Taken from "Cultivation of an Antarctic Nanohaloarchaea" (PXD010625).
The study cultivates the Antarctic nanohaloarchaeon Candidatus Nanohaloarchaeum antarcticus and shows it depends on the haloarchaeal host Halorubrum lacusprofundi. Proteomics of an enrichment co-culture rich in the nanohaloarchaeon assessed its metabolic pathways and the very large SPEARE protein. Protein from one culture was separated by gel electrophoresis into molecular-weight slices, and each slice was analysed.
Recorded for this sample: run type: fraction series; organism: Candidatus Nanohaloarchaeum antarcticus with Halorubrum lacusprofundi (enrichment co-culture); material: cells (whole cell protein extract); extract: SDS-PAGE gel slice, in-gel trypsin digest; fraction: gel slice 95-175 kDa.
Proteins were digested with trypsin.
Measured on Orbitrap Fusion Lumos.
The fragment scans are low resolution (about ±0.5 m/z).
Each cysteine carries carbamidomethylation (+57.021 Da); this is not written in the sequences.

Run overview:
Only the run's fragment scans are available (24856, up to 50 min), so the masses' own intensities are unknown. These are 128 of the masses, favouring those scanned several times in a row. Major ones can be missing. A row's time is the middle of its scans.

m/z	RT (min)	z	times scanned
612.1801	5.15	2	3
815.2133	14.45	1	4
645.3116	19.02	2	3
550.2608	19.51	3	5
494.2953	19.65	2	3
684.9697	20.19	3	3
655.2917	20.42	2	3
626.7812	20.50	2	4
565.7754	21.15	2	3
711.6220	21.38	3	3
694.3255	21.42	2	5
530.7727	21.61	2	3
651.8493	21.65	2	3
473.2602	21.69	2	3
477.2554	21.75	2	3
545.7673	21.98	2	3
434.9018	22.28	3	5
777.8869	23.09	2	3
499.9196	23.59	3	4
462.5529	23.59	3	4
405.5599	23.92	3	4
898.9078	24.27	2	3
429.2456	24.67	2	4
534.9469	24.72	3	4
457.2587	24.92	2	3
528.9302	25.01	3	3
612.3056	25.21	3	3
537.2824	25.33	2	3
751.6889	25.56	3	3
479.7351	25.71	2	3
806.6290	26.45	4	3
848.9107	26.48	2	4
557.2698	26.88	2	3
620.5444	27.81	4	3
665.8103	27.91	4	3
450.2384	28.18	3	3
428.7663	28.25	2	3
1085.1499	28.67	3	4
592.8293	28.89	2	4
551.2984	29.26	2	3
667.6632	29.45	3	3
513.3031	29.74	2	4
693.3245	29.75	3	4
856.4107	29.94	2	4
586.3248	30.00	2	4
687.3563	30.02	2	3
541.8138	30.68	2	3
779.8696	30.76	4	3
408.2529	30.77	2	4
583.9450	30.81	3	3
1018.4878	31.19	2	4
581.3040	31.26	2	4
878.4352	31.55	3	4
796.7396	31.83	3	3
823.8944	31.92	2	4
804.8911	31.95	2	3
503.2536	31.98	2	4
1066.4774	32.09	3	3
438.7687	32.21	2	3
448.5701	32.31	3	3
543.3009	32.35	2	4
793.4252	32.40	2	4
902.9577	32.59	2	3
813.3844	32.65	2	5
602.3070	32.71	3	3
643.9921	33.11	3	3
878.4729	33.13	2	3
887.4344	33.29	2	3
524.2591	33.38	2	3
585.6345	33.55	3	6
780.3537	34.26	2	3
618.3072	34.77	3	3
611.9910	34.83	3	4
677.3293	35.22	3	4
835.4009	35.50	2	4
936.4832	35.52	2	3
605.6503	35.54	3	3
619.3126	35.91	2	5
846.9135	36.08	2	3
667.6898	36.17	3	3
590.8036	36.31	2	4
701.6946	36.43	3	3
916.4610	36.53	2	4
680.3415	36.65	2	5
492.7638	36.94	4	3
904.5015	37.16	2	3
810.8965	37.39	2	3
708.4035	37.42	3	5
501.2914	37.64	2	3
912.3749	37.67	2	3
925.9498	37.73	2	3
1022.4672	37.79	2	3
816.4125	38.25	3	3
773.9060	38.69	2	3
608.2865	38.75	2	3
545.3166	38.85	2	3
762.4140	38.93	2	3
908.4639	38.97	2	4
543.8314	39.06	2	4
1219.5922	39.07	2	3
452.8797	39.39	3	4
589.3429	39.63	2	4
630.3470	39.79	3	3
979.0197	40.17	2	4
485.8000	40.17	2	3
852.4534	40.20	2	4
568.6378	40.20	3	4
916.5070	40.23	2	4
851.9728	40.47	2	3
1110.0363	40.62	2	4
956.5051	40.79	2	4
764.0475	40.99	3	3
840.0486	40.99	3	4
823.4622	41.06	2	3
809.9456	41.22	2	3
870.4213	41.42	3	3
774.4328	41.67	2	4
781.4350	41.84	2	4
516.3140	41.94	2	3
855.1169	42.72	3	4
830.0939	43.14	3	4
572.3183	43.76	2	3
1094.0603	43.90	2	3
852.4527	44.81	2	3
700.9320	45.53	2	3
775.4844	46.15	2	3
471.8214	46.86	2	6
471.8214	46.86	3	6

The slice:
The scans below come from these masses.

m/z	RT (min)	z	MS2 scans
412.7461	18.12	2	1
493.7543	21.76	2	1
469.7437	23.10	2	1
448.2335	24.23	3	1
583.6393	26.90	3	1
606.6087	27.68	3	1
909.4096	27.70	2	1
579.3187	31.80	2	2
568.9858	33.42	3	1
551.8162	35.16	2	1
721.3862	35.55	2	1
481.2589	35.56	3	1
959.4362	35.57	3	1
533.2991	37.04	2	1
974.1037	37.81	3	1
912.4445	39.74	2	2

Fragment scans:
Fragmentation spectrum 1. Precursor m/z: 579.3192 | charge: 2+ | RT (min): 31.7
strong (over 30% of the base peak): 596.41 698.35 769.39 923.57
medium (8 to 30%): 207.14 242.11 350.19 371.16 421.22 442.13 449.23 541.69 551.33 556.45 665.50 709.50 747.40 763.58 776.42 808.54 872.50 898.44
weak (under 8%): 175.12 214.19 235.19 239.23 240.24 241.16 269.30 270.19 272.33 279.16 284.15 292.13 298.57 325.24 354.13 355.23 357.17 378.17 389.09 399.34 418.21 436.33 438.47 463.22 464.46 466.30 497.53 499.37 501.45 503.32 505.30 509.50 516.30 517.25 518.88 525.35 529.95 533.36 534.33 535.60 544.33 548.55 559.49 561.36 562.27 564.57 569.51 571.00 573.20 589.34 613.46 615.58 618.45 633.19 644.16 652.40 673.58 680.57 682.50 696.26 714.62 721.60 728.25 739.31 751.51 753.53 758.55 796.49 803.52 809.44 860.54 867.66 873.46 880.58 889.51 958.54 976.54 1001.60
Annotated peaks: 175.12 -> y(1), 207.14 -> a(2), 235.19 -> b(2), 350.19 -> b(3), 371.16 -> y(3), 421.22 -> a(4), 449.23 -> b(4), 499.37 -> y(4), 544.33 -> b(5)-18, 562.27 -> b(5), 596.41 -> y(5), 709.50 -> y(6), 769.39 -> b(7)-18, 808.54 -> y(7), 809.44 -> y(7)+i, 923.57 -> y(8)
Leading candidate: AYDVIPQVPR, firm, 99%

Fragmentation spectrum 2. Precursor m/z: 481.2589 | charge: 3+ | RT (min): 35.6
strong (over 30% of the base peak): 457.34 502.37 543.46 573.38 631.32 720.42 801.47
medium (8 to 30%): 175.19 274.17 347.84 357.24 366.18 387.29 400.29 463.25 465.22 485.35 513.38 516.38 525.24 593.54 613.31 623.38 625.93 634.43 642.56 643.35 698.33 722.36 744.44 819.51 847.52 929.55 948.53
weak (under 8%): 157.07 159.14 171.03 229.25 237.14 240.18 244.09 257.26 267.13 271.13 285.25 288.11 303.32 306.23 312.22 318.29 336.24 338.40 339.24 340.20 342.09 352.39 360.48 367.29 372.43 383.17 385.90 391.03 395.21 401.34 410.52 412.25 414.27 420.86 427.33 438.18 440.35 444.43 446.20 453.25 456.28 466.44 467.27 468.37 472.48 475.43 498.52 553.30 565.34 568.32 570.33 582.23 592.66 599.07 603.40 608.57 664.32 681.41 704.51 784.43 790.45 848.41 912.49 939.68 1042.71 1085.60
Annotated peaks: 157.07 -> b(2), 175.19 -> y(1), 267.13 -> b(3)-18, 274.17 -> y(2), 285.25 -> b(3), 383.17 -> b(4)-17, 387.29 -> y(3), 400.29 -> b(4), 465.22 -> y(8)^2, 485.35 -> y(4)-17 or a(5), 502.37 -> y(4), 513.38 -> b(5), 613.31 -> y(5)-18, 623.38 -> b(6)-18, 631.32 -> y(5), 634.43 -> b(12)^2 or y(11)-18^2, 643.35 -> y(11)^2, 698.33 -> b(7), 744.44 -> y(6), 801.47 -> y(7), 929.55 -> y(8)
Leading candidate: GVQDLQGIEDIVR, firm, 99%

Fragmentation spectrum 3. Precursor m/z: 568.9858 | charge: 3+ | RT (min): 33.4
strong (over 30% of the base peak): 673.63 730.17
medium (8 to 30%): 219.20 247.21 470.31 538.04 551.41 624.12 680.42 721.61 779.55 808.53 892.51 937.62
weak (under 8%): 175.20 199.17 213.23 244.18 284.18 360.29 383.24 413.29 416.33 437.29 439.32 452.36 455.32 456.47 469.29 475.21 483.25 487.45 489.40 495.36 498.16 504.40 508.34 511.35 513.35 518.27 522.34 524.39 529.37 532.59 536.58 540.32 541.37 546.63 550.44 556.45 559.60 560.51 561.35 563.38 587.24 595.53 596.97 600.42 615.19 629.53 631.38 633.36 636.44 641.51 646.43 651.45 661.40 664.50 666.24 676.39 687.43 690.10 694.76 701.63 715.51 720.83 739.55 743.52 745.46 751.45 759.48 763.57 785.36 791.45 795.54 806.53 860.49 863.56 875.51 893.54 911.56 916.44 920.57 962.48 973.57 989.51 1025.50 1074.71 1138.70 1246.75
Annotated peaks: 175.20 -> y(1), 219.20 -> a(2), 247.21 -> b(2), 360.29 -> b(3), 469.29 -> y(8)^2, 470.31 -> y(4), 538.04 -> y(9)^2, 624.12 -> y(11)^2, 631.38 -> b(6), 673.63 -> y(12)^2, 680.42 -> y(6), 730.17 -> y(13)^2, 779.55 -> y(14)^2, 808.53 -> y(7), 937.62 -> y(8), 1025.50 -> b(9), 1074.71 -> y(9), 1138.70 -> b(10), 1246.75 -> y(11)
Leading candidate: FVLVGDHEQLPPVVR, firm, 99%

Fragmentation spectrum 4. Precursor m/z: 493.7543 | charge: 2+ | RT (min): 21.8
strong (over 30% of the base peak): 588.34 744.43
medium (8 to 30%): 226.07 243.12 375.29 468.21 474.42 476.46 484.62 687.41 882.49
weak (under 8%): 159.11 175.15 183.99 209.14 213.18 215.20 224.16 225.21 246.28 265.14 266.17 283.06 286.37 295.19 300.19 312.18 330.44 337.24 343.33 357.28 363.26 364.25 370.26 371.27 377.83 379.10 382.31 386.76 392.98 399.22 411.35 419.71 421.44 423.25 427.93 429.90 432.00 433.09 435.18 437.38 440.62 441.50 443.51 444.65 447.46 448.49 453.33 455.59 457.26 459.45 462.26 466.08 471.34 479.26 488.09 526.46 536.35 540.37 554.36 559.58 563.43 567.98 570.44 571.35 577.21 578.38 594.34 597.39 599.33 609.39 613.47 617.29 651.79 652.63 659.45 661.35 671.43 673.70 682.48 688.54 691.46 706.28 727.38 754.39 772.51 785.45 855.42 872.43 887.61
Annotated peaks: 175.15 -> y(1), 226.07 -> b(2)-17, 243.12 -> b(2), 246.28 -> y(2), 283.06 -> b(3)-17, 300.19 -> b(3), 375.29 -> y(3), 399.22 -> b(4), 474.42 -> y(4), 484.62 -> parent-18^2, 571.35 -> y(5)-17, 588.34 -> y(5), 594.34 -> b(6)-18, 687.41 -> y(6), 688.54 -> y(6)+i, 727.38 -> y(7)-17, 744.43 -> y(7), 855.42 -> y(8)-17, 872.43 -> y(8)
Leading candidate: NQGVNVEAR, firm, 99%

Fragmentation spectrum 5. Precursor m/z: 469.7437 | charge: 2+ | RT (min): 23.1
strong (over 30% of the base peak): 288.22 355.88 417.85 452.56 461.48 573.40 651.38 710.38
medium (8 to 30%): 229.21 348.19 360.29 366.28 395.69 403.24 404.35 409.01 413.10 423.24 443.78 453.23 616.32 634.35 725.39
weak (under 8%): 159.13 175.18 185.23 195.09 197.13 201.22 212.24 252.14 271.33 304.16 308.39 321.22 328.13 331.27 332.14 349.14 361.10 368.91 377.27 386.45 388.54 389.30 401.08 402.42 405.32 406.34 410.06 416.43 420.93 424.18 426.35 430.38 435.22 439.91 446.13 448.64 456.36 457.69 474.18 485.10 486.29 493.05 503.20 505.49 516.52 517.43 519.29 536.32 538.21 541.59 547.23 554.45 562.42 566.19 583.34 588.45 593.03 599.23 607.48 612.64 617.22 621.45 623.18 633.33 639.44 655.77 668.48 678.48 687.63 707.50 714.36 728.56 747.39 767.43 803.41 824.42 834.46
Annotated peaks: 175.18 -> y(1), 201.22 -> a(2), 229.21 -> b(2), 288.22 -> y(2), 348.19 -> b(3)-18, 355.88 -> y(6)^2, 366.28 -> b(3), 403.24 -> y(3), 413.10 -> y(7)^2, 423.24 -> b(4), 424.18 -> b(4)+i, 519.29 -> b(5)-17, 536.32 -> b(5), 573.40 -> y(5), 633.33 -> b(6)-18, 634.35 -> b(6)-17, 651.38 -> b(6), 710.38 -> y(6), 747.39 -> b(7)-17
Leading candidate: NNHGIDLR, firm, 99%

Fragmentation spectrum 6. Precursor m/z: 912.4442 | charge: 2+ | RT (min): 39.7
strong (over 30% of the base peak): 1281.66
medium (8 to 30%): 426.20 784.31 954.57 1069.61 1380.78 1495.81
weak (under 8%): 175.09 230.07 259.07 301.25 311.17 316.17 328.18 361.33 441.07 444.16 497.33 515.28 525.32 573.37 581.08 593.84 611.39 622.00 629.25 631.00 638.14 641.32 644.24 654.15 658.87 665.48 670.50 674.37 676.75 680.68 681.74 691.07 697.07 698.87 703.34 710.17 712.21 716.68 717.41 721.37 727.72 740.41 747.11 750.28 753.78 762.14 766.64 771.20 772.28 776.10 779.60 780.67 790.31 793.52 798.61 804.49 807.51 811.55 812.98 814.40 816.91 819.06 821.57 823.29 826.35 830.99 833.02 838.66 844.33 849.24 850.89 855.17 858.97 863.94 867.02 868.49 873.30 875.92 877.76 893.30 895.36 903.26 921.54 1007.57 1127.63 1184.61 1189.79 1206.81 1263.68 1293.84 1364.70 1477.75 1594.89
Annotated peaks: 175.09 -> y(1), 301.25 -> a(4), 311.17 -> b(4)-18, 361.33 -> y(3), 426.20 -> b(5)-18, 515.28 -> a(6), 525.32 -> b(6)-18, 573.37 -> y(5), 807.51 -> y(7), 954.57 -> y(8), 1069.61 -> y(9), 1184.61 -> y(10), 1263.68 -> y(11)-18, 1281.66 -> y(11), 1364.70 -> b(13), 1380.78 -> y(12), 1477.75 -> y(13)-18, 1495.81 -> y(13), 1594.89 -> y(14)
Leading candidate: GATVDVPDDFYALVADR, firm, 99%

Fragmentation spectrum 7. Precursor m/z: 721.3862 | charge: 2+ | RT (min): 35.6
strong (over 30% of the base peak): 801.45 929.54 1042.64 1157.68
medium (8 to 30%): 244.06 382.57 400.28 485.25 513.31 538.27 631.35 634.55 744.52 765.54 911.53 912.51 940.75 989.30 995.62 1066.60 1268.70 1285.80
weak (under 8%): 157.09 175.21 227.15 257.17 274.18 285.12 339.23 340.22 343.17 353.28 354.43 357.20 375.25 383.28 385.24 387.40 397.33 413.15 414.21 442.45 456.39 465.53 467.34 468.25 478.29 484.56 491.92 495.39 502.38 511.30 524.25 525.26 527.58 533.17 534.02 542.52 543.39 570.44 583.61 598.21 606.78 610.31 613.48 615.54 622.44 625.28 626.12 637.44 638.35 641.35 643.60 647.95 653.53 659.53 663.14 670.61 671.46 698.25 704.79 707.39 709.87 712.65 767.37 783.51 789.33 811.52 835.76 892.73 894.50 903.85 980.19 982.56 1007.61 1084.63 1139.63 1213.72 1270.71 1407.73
The same neutral mass as scan 2, at another charge and at about the same time. Recurring here: scan 2's y(1), y(2), y(3), y(4), y(5), y(6), y(7) and y(8).
Annotated peaks: 175.21 -> y(1), 274.18 -> y(2), 285.12 -> b(3), 383.28 -> b(4)-17, 387.40 -> y(3), 400.28 -> b(4), 485.25 -> a(5) or y(4)-17, 495.39 -> b(5)-18, 502.38 -> y(4), 513.31 -> b(5), 631.35 -> y(5), 634.55 -> y(11)-18^2, 641.35 -> b(6), 744.52 -> y(6), 801.45 -> y(7), 811.52 -> b(8), 911.53 -> y(8)-18, 912.51 -> y(8)-17 or a(9), 929.54 -> y(8), 1042.64 -> y(9), 1139.63 -> y(10)-18, 1157.68 -> y(10), 1268.70 -> y(11)-17, 1285.80 -> y(11)
Leading candidate: GVQDLQGIEDIVR, firm, 99%

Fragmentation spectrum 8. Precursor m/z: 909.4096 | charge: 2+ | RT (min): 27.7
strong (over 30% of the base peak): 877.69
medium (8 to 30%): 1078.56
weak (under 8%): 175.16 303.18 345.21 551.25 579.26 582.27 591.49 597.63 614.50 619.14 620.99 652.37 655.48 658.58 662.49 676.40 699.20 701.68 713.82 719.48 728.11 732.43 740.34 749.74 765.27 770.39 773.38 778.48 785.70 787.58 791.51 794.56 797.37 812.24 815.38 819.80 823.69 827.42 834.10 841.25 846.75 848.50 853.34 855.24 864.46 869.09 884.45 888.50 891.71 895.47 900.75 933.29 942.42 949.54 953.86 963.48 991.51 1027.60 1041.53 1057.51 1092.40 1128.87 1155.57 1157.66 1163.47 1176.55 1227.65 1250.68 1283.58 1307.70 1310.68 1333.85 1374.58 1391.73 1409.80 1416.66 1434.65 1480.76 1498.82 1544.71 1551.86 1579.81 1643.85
Annotated peaks: 175.16 -> y(1), 662.49 -> y(6), 740.34 -> b(6), 791.51 -> y(7), 884.45 -> a(8), 1027.60 -> b(9), 1078.56 -> y(10), 1227.65 -> b(11), 1250.68 -> y(12), 1480.76 -> y(14)-18
Leading candidate: YRTM[Oxidation]GDGDDEAFVAVR, firm, 99%

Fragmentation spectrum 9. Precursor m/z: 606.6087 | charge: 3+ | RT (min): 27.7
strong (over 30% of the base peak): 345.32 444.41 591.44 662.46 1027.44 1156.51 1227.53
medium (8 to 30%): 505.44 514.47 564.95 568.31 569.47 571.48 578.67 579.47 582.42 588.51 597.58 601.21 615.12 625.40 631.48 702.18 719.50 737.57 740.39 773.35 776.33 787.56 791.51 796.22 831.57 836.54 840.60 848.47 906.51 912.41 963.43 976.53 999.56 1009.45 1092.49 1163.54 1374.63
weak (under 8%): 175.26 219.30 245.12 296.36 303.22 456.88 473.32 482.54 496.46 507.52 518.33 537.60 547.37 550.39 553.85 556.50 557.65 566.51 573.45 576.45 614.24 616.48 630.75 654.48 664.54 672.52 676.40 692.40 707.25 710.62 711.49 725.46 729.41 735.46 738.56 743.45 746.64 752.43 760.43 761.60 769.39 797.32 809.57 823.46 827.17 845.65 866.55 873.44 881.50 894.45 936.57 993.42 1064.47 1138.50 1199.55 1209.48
The same neutral mass as scan 8, at another charge and at about the same time. Shared peaks include that scan's b(6), b(9), b(11), y(1), y(6) and y(7).
Annotated peaks: 175.26 -> y(1), 303.22 -> b(2)-17, 345.32 -> y(3), 444.41 -> y(4), 456.88 -> b(8)^2, 505.44 -> b(9)-18^2, 514.47 -> b(9)^2, 550.39 -> b(4)-18, 568.31 -> b(4), 573.45 -> y(5)-18, 578.67 -> b(10)^2, 588.51 -> y(11)-18^2, 591.44 -> y(5), 597.58 -> y(11)^2, 614.24 -> b(11)^2, 625.40 -> b(5), 662.46 -> y(6), 737.57 -> b(13)^2, 740.39 -> b(6), 769.39 -> a(7), 791.51 -> y(7), 894.45 -> b(8)-18, 906.51 -> y(8), 912.41 -> b(8), 1009.45 -> b(9)-18, 1027.44 -> b(9), 1138.50 -> b(10)-18, 1156.51 -> b(10), 1209.48 -> b(11)-18, 1227.53 -> b(11), 1374.63 -> b(12)
Leading candidate: YRTM[Oxidation]GDGDDEAFVAVR, firm, 99%

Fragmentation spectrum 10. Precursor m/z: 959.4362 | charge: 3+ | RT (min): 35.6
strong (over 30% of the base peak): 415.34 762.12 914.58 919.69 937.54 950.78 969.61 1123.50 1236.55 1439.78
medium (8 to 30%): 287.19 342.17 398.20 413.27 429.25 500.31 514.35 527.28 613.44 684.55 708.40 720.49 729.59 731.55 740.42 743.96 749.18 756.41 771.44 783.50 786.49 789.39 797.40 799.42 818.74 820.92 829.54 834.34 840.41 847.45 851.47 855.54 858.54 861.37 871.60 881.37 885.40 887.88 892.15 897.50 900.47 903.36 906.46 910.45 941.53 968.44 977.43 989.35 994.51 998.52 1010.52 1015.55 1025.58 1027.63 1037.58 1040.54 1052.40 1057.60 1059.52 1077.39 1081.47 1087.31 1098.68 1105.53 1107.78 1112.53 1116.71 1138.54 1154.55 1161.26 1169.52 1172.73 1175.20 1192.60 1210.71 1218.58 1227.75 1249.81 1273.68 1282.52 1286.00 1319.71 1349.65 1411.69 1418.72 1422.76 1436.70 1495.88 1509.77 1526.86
Annotated peaks: -
Leading candidate: no peptide assigned

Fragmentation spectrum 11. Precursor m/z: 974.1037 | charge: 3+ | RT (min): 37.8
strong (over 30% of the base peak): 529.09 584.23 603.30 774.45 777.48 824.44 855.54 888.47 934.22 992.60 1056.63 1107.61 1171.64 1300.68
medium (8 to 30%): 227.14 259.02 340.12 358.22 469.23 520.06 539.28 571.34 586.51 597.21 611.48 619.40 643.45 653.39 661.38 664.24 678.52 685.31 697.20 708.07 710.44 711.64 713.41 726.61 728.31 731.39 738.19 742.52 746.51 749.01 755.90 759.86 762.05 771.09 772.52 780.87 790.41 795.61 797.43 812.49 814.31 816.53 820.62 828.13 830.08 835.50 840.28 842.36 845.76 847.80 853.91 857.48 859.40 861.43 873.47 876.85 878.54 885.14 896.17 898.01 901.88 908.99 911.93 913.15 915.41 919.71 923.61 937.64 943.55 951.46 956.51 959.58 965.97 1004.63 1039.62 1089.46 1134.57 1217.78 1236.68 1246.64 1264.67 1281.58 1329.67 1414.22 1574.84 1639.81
Annotated peaks: 529.09 -> y(10)^2, 603.30 -> y(5), 774.45 -> y(7), 777.48 -> b(7), 820.62 -> y(15)^2, 873.47 -> b(8)-17, 888.47 -> y(8), 951.46 -> y(17)^2, 959.58 -> y(9), 1039.62 -> y(10)-17, 1056.63 -> y(10), 1134.57 -> b(10), 1171.64 -> y(11), 1264.67 -> b(23)^2 or b(11)-17, 1281.58 -> b(11), 1300.68 -> y(12), 1639.81 -> y(15)
Leading candidate: GNEM[Oxidation]TEVIEDFPELEDPANGNPLM[Oxidation]AR, firm, 99%

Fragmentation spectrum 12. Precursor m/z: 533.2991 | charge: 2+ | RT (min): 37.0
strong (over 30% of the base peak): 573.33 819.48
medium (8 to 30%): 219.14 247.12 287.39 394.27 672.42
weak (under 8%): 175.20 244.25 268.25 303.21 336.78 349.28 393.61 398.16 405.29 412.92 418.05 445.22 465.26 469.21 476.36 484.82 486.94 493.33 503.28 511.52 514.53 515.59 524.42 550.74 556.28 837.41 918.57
Annotated peaks: 175.20 -> y(1), 219.14 -> a(2), 247.12 -> b(2), 287.39 -> y(5)^2, 394.27 -> b(3), 405.29 -> y(3), 465.26 -> a(4), 476.36 -> y(4), 493.33 -> b(4), 556.28 -> y(5)-17, 573.33 -> y(5), 672.42 -> y(6), 819.48 -> y(7), 918.57 -> y(8)
Leading candidate: FVFVPAVMR, firm, 99%

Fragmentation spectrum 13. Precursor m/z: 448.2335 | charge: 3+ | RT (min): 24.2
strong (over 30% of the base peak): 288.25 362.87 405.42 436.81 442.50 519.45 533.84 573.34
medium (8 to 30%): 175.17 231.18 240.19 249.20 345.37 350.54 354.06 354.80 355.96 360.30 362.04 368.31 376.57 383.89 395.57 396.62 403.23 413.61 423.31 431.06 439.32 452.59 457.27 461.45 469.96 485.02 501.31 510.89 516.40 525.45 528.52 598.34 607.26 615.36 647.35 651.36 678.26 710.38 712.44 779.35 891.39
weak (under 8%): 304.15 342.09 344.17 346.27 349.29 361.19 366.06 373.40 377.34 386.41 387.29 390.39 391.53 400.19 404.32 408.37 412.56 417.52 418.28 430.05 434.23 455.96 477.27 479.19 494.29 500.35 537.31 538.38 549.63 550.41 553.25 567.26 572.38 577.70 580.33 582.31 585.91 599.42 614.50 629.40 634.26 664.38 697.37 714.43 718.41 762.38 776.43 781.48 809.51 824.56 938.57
Compared with scan 5, the neutral mass is about 404.21 Da heavier. Recurring here: that scan's y(1), y(2), y(3), y(5), y(6) and y(6)^2.
Annotated peaks: 175.17 -> y(1), 249.20 -> a(2), 288.25 -> y(2), 355.96 -> y(6)^2, 387.29 -> b(3)-18, 403.23 -> y(3), 404.32 -> y(3)+i, 442.50 -> parent-18^3, 469.96 -> y(8)^2, 501.31 -> b(4)-18, 516.40 -> y(4), 519.45 -> b(9)-18^2 or b(4), 528.52 -> b(9)^2, 533.84 -> y(9)^2, 573.34 -> y(5), 607.26 -> y(10)^2, 615.36 -> b(5)-18, 710.38 -> y(6), 824.56 -> y(7), 938.57 -> y(8)
Leading candidate: EFKNNHGIDLR, firm, 99%

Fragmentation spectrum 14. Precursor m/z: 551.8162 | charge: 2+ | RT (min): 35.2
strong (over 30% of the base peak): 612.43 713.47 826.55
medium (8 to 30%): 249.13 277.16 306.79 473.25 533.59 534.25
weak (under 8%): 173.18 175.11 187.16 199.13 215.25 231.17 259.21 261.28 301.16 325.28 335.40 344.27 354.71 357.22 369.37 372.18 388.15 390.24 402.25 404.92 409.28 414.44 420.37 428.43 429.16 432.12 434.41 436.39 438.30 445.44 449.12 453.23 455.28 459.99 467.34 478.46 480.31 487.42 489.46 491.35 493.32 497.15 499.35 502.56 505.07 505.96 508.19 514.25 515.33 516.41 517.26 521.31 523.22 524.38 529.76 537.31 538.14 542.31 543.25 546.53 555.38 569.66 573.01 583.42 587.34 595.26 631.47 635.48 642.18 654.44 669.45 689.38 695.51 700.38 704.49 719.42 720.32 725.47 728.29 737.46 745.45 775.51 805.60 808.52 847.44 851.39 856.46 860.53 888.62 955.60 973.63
Annotated peaks: 249.13 -> a(2), 259.21 -> b(2)-18, 277.16 -> b(2), 306.79 -> y(5)^2, 357.22 -> y(6)^2, 372.18 -> b(3)-18, 390.24 -> b(3), 402.25 -> y(3), 473.25 -> b(4)-18, 487.42 -> y(8)^2, 491.35 -> b(4), 515.33 -> y(4), 516.41 -> y(4)+i, 612.43 -> y(5), 695.51 -> y(6)-18, 713.47 -> y(6), 808.52 -> y(7)-18, 826.55 -> y(7)
Leading candidate: EFLTPINIR, firm, 99%

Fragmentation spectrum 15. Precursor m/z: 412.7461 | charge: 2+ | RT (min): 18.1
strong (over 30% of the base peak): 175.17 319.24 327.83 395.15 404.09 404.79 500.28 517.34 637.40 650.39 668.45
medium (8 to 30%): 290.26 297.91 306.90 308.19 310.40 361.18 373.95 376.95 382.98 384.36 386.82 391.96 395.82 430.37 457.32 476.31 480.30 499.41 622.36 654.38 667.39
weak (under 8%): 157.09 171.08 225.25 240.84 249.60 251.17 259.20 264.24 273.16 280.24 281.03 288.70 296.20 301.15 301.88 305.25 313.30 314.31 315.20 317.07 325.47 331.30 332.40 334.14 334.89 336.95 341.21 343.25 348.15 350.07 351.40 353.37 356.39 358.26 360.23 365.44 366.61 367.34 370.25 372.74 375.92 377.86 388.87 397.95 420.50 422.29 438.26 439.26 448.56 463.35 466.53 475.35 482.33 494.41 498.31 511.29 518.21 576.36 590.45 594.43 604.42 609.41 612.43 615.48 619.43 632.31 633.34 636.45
Annotated peaks: 157.09 -> y(1)-18, 171.08 -> b(2), 175.17 -> y(1), 280.24 -> a(3), 290.26 -> b(3)-18, 308.19 -> b(3), 327.83 -> y(5)^2, 331.30 -> y(2), 384.36 -> y(6)^2, 395.15 -> b(4), 404.09 -> parent-18^2, 430.37 -> y(3), 476.31 -> b(5)-18, 517.34 -> y(4), 518.21 -> y(4)+i, 622.36 -> a(6), 633.34 -> b(6)-17, 650.39 -> b(6), 654.38 -> y(5)
Leading candidate: GLHSVRR, firm, 99%

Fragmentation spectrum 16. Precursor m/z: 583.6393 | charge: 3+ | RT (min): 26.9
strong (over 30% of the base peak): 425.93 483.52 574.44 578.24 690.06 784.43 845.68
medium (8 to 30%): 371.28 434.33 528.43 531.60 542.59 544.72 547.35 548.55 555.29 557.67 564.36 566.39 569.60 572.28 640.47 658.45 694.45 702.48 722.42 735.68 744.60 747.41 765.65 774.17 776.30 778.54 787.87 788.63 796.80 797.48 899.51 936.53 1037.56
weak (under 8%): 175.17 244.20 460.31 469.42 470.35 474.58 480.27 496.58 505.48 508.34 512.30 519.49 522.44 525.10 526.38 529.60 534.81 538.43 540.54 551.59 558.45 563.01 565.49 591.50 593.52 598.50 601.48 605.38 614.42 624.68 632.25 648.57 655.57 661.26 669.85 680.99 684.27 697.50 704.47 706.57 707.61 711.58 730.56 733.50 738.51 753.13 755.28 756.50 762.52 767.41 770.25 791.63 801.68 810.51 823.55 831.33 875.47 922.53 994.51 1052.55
Annotated peaks: 175.17 -> y(1), 244.20 -> y(2)-18, 371.28 -> b(3), 425.93 -> y(7)^2, 434.33 -> y(4), 470.35 -> b(4), 483.52 -> y(8)^2, 528.43 -> b(9)^2, 547.35 -> y(5), 598.50 -> b(5), 640.47 -> y(11)^2, 658.45 -> b(11)^2, 690.06 -> y(12)^2, 694.45 -> y(6), 744.60 -> b(13)^2, 747.41 -> y(13)^2, 784.43 -> b(7), 787.87 -> b(14)^2 or y(14)-18^2, 796.80 -> y(14)^2, 899.51 -> b(8), 1037.56 -> b(9)-18
Leading candidate: RVDVQGEDRFLATSR, firm, 99%

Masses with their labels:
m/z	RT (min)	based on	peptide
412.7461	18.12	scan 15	GLHSVRR
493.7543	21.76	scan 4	NQGVNVEAR
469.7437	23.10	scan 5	NNHGIDLR
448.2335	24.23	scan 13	EFKNNHGIDLR
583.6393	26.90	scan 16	RVDVQGEDRFLATSR
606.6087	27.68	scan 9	YRTM[Oxidation]GDGDDEAFVAVR
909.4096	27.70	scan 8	YRTM[Oxidation]GDGDDEAFVAVR
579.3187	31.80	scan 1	AYDVIPQVPR
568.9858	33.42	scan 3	FVLVGDHEQLPPVVR
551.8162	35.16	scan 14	EFLTPINIR
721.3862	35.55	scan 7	GVQDLQGIEDIVR
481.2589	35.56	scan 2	GVQDLQGIEDIVR
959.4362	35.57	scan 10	no label
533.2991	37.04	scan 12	FVFVPAVMR
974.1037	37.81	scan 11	GNEM[Oxidation]TEVIEDFPELEDPANGNPLM[Oxidation]AR
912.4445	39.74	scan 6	GATVDVPDDFYALVADR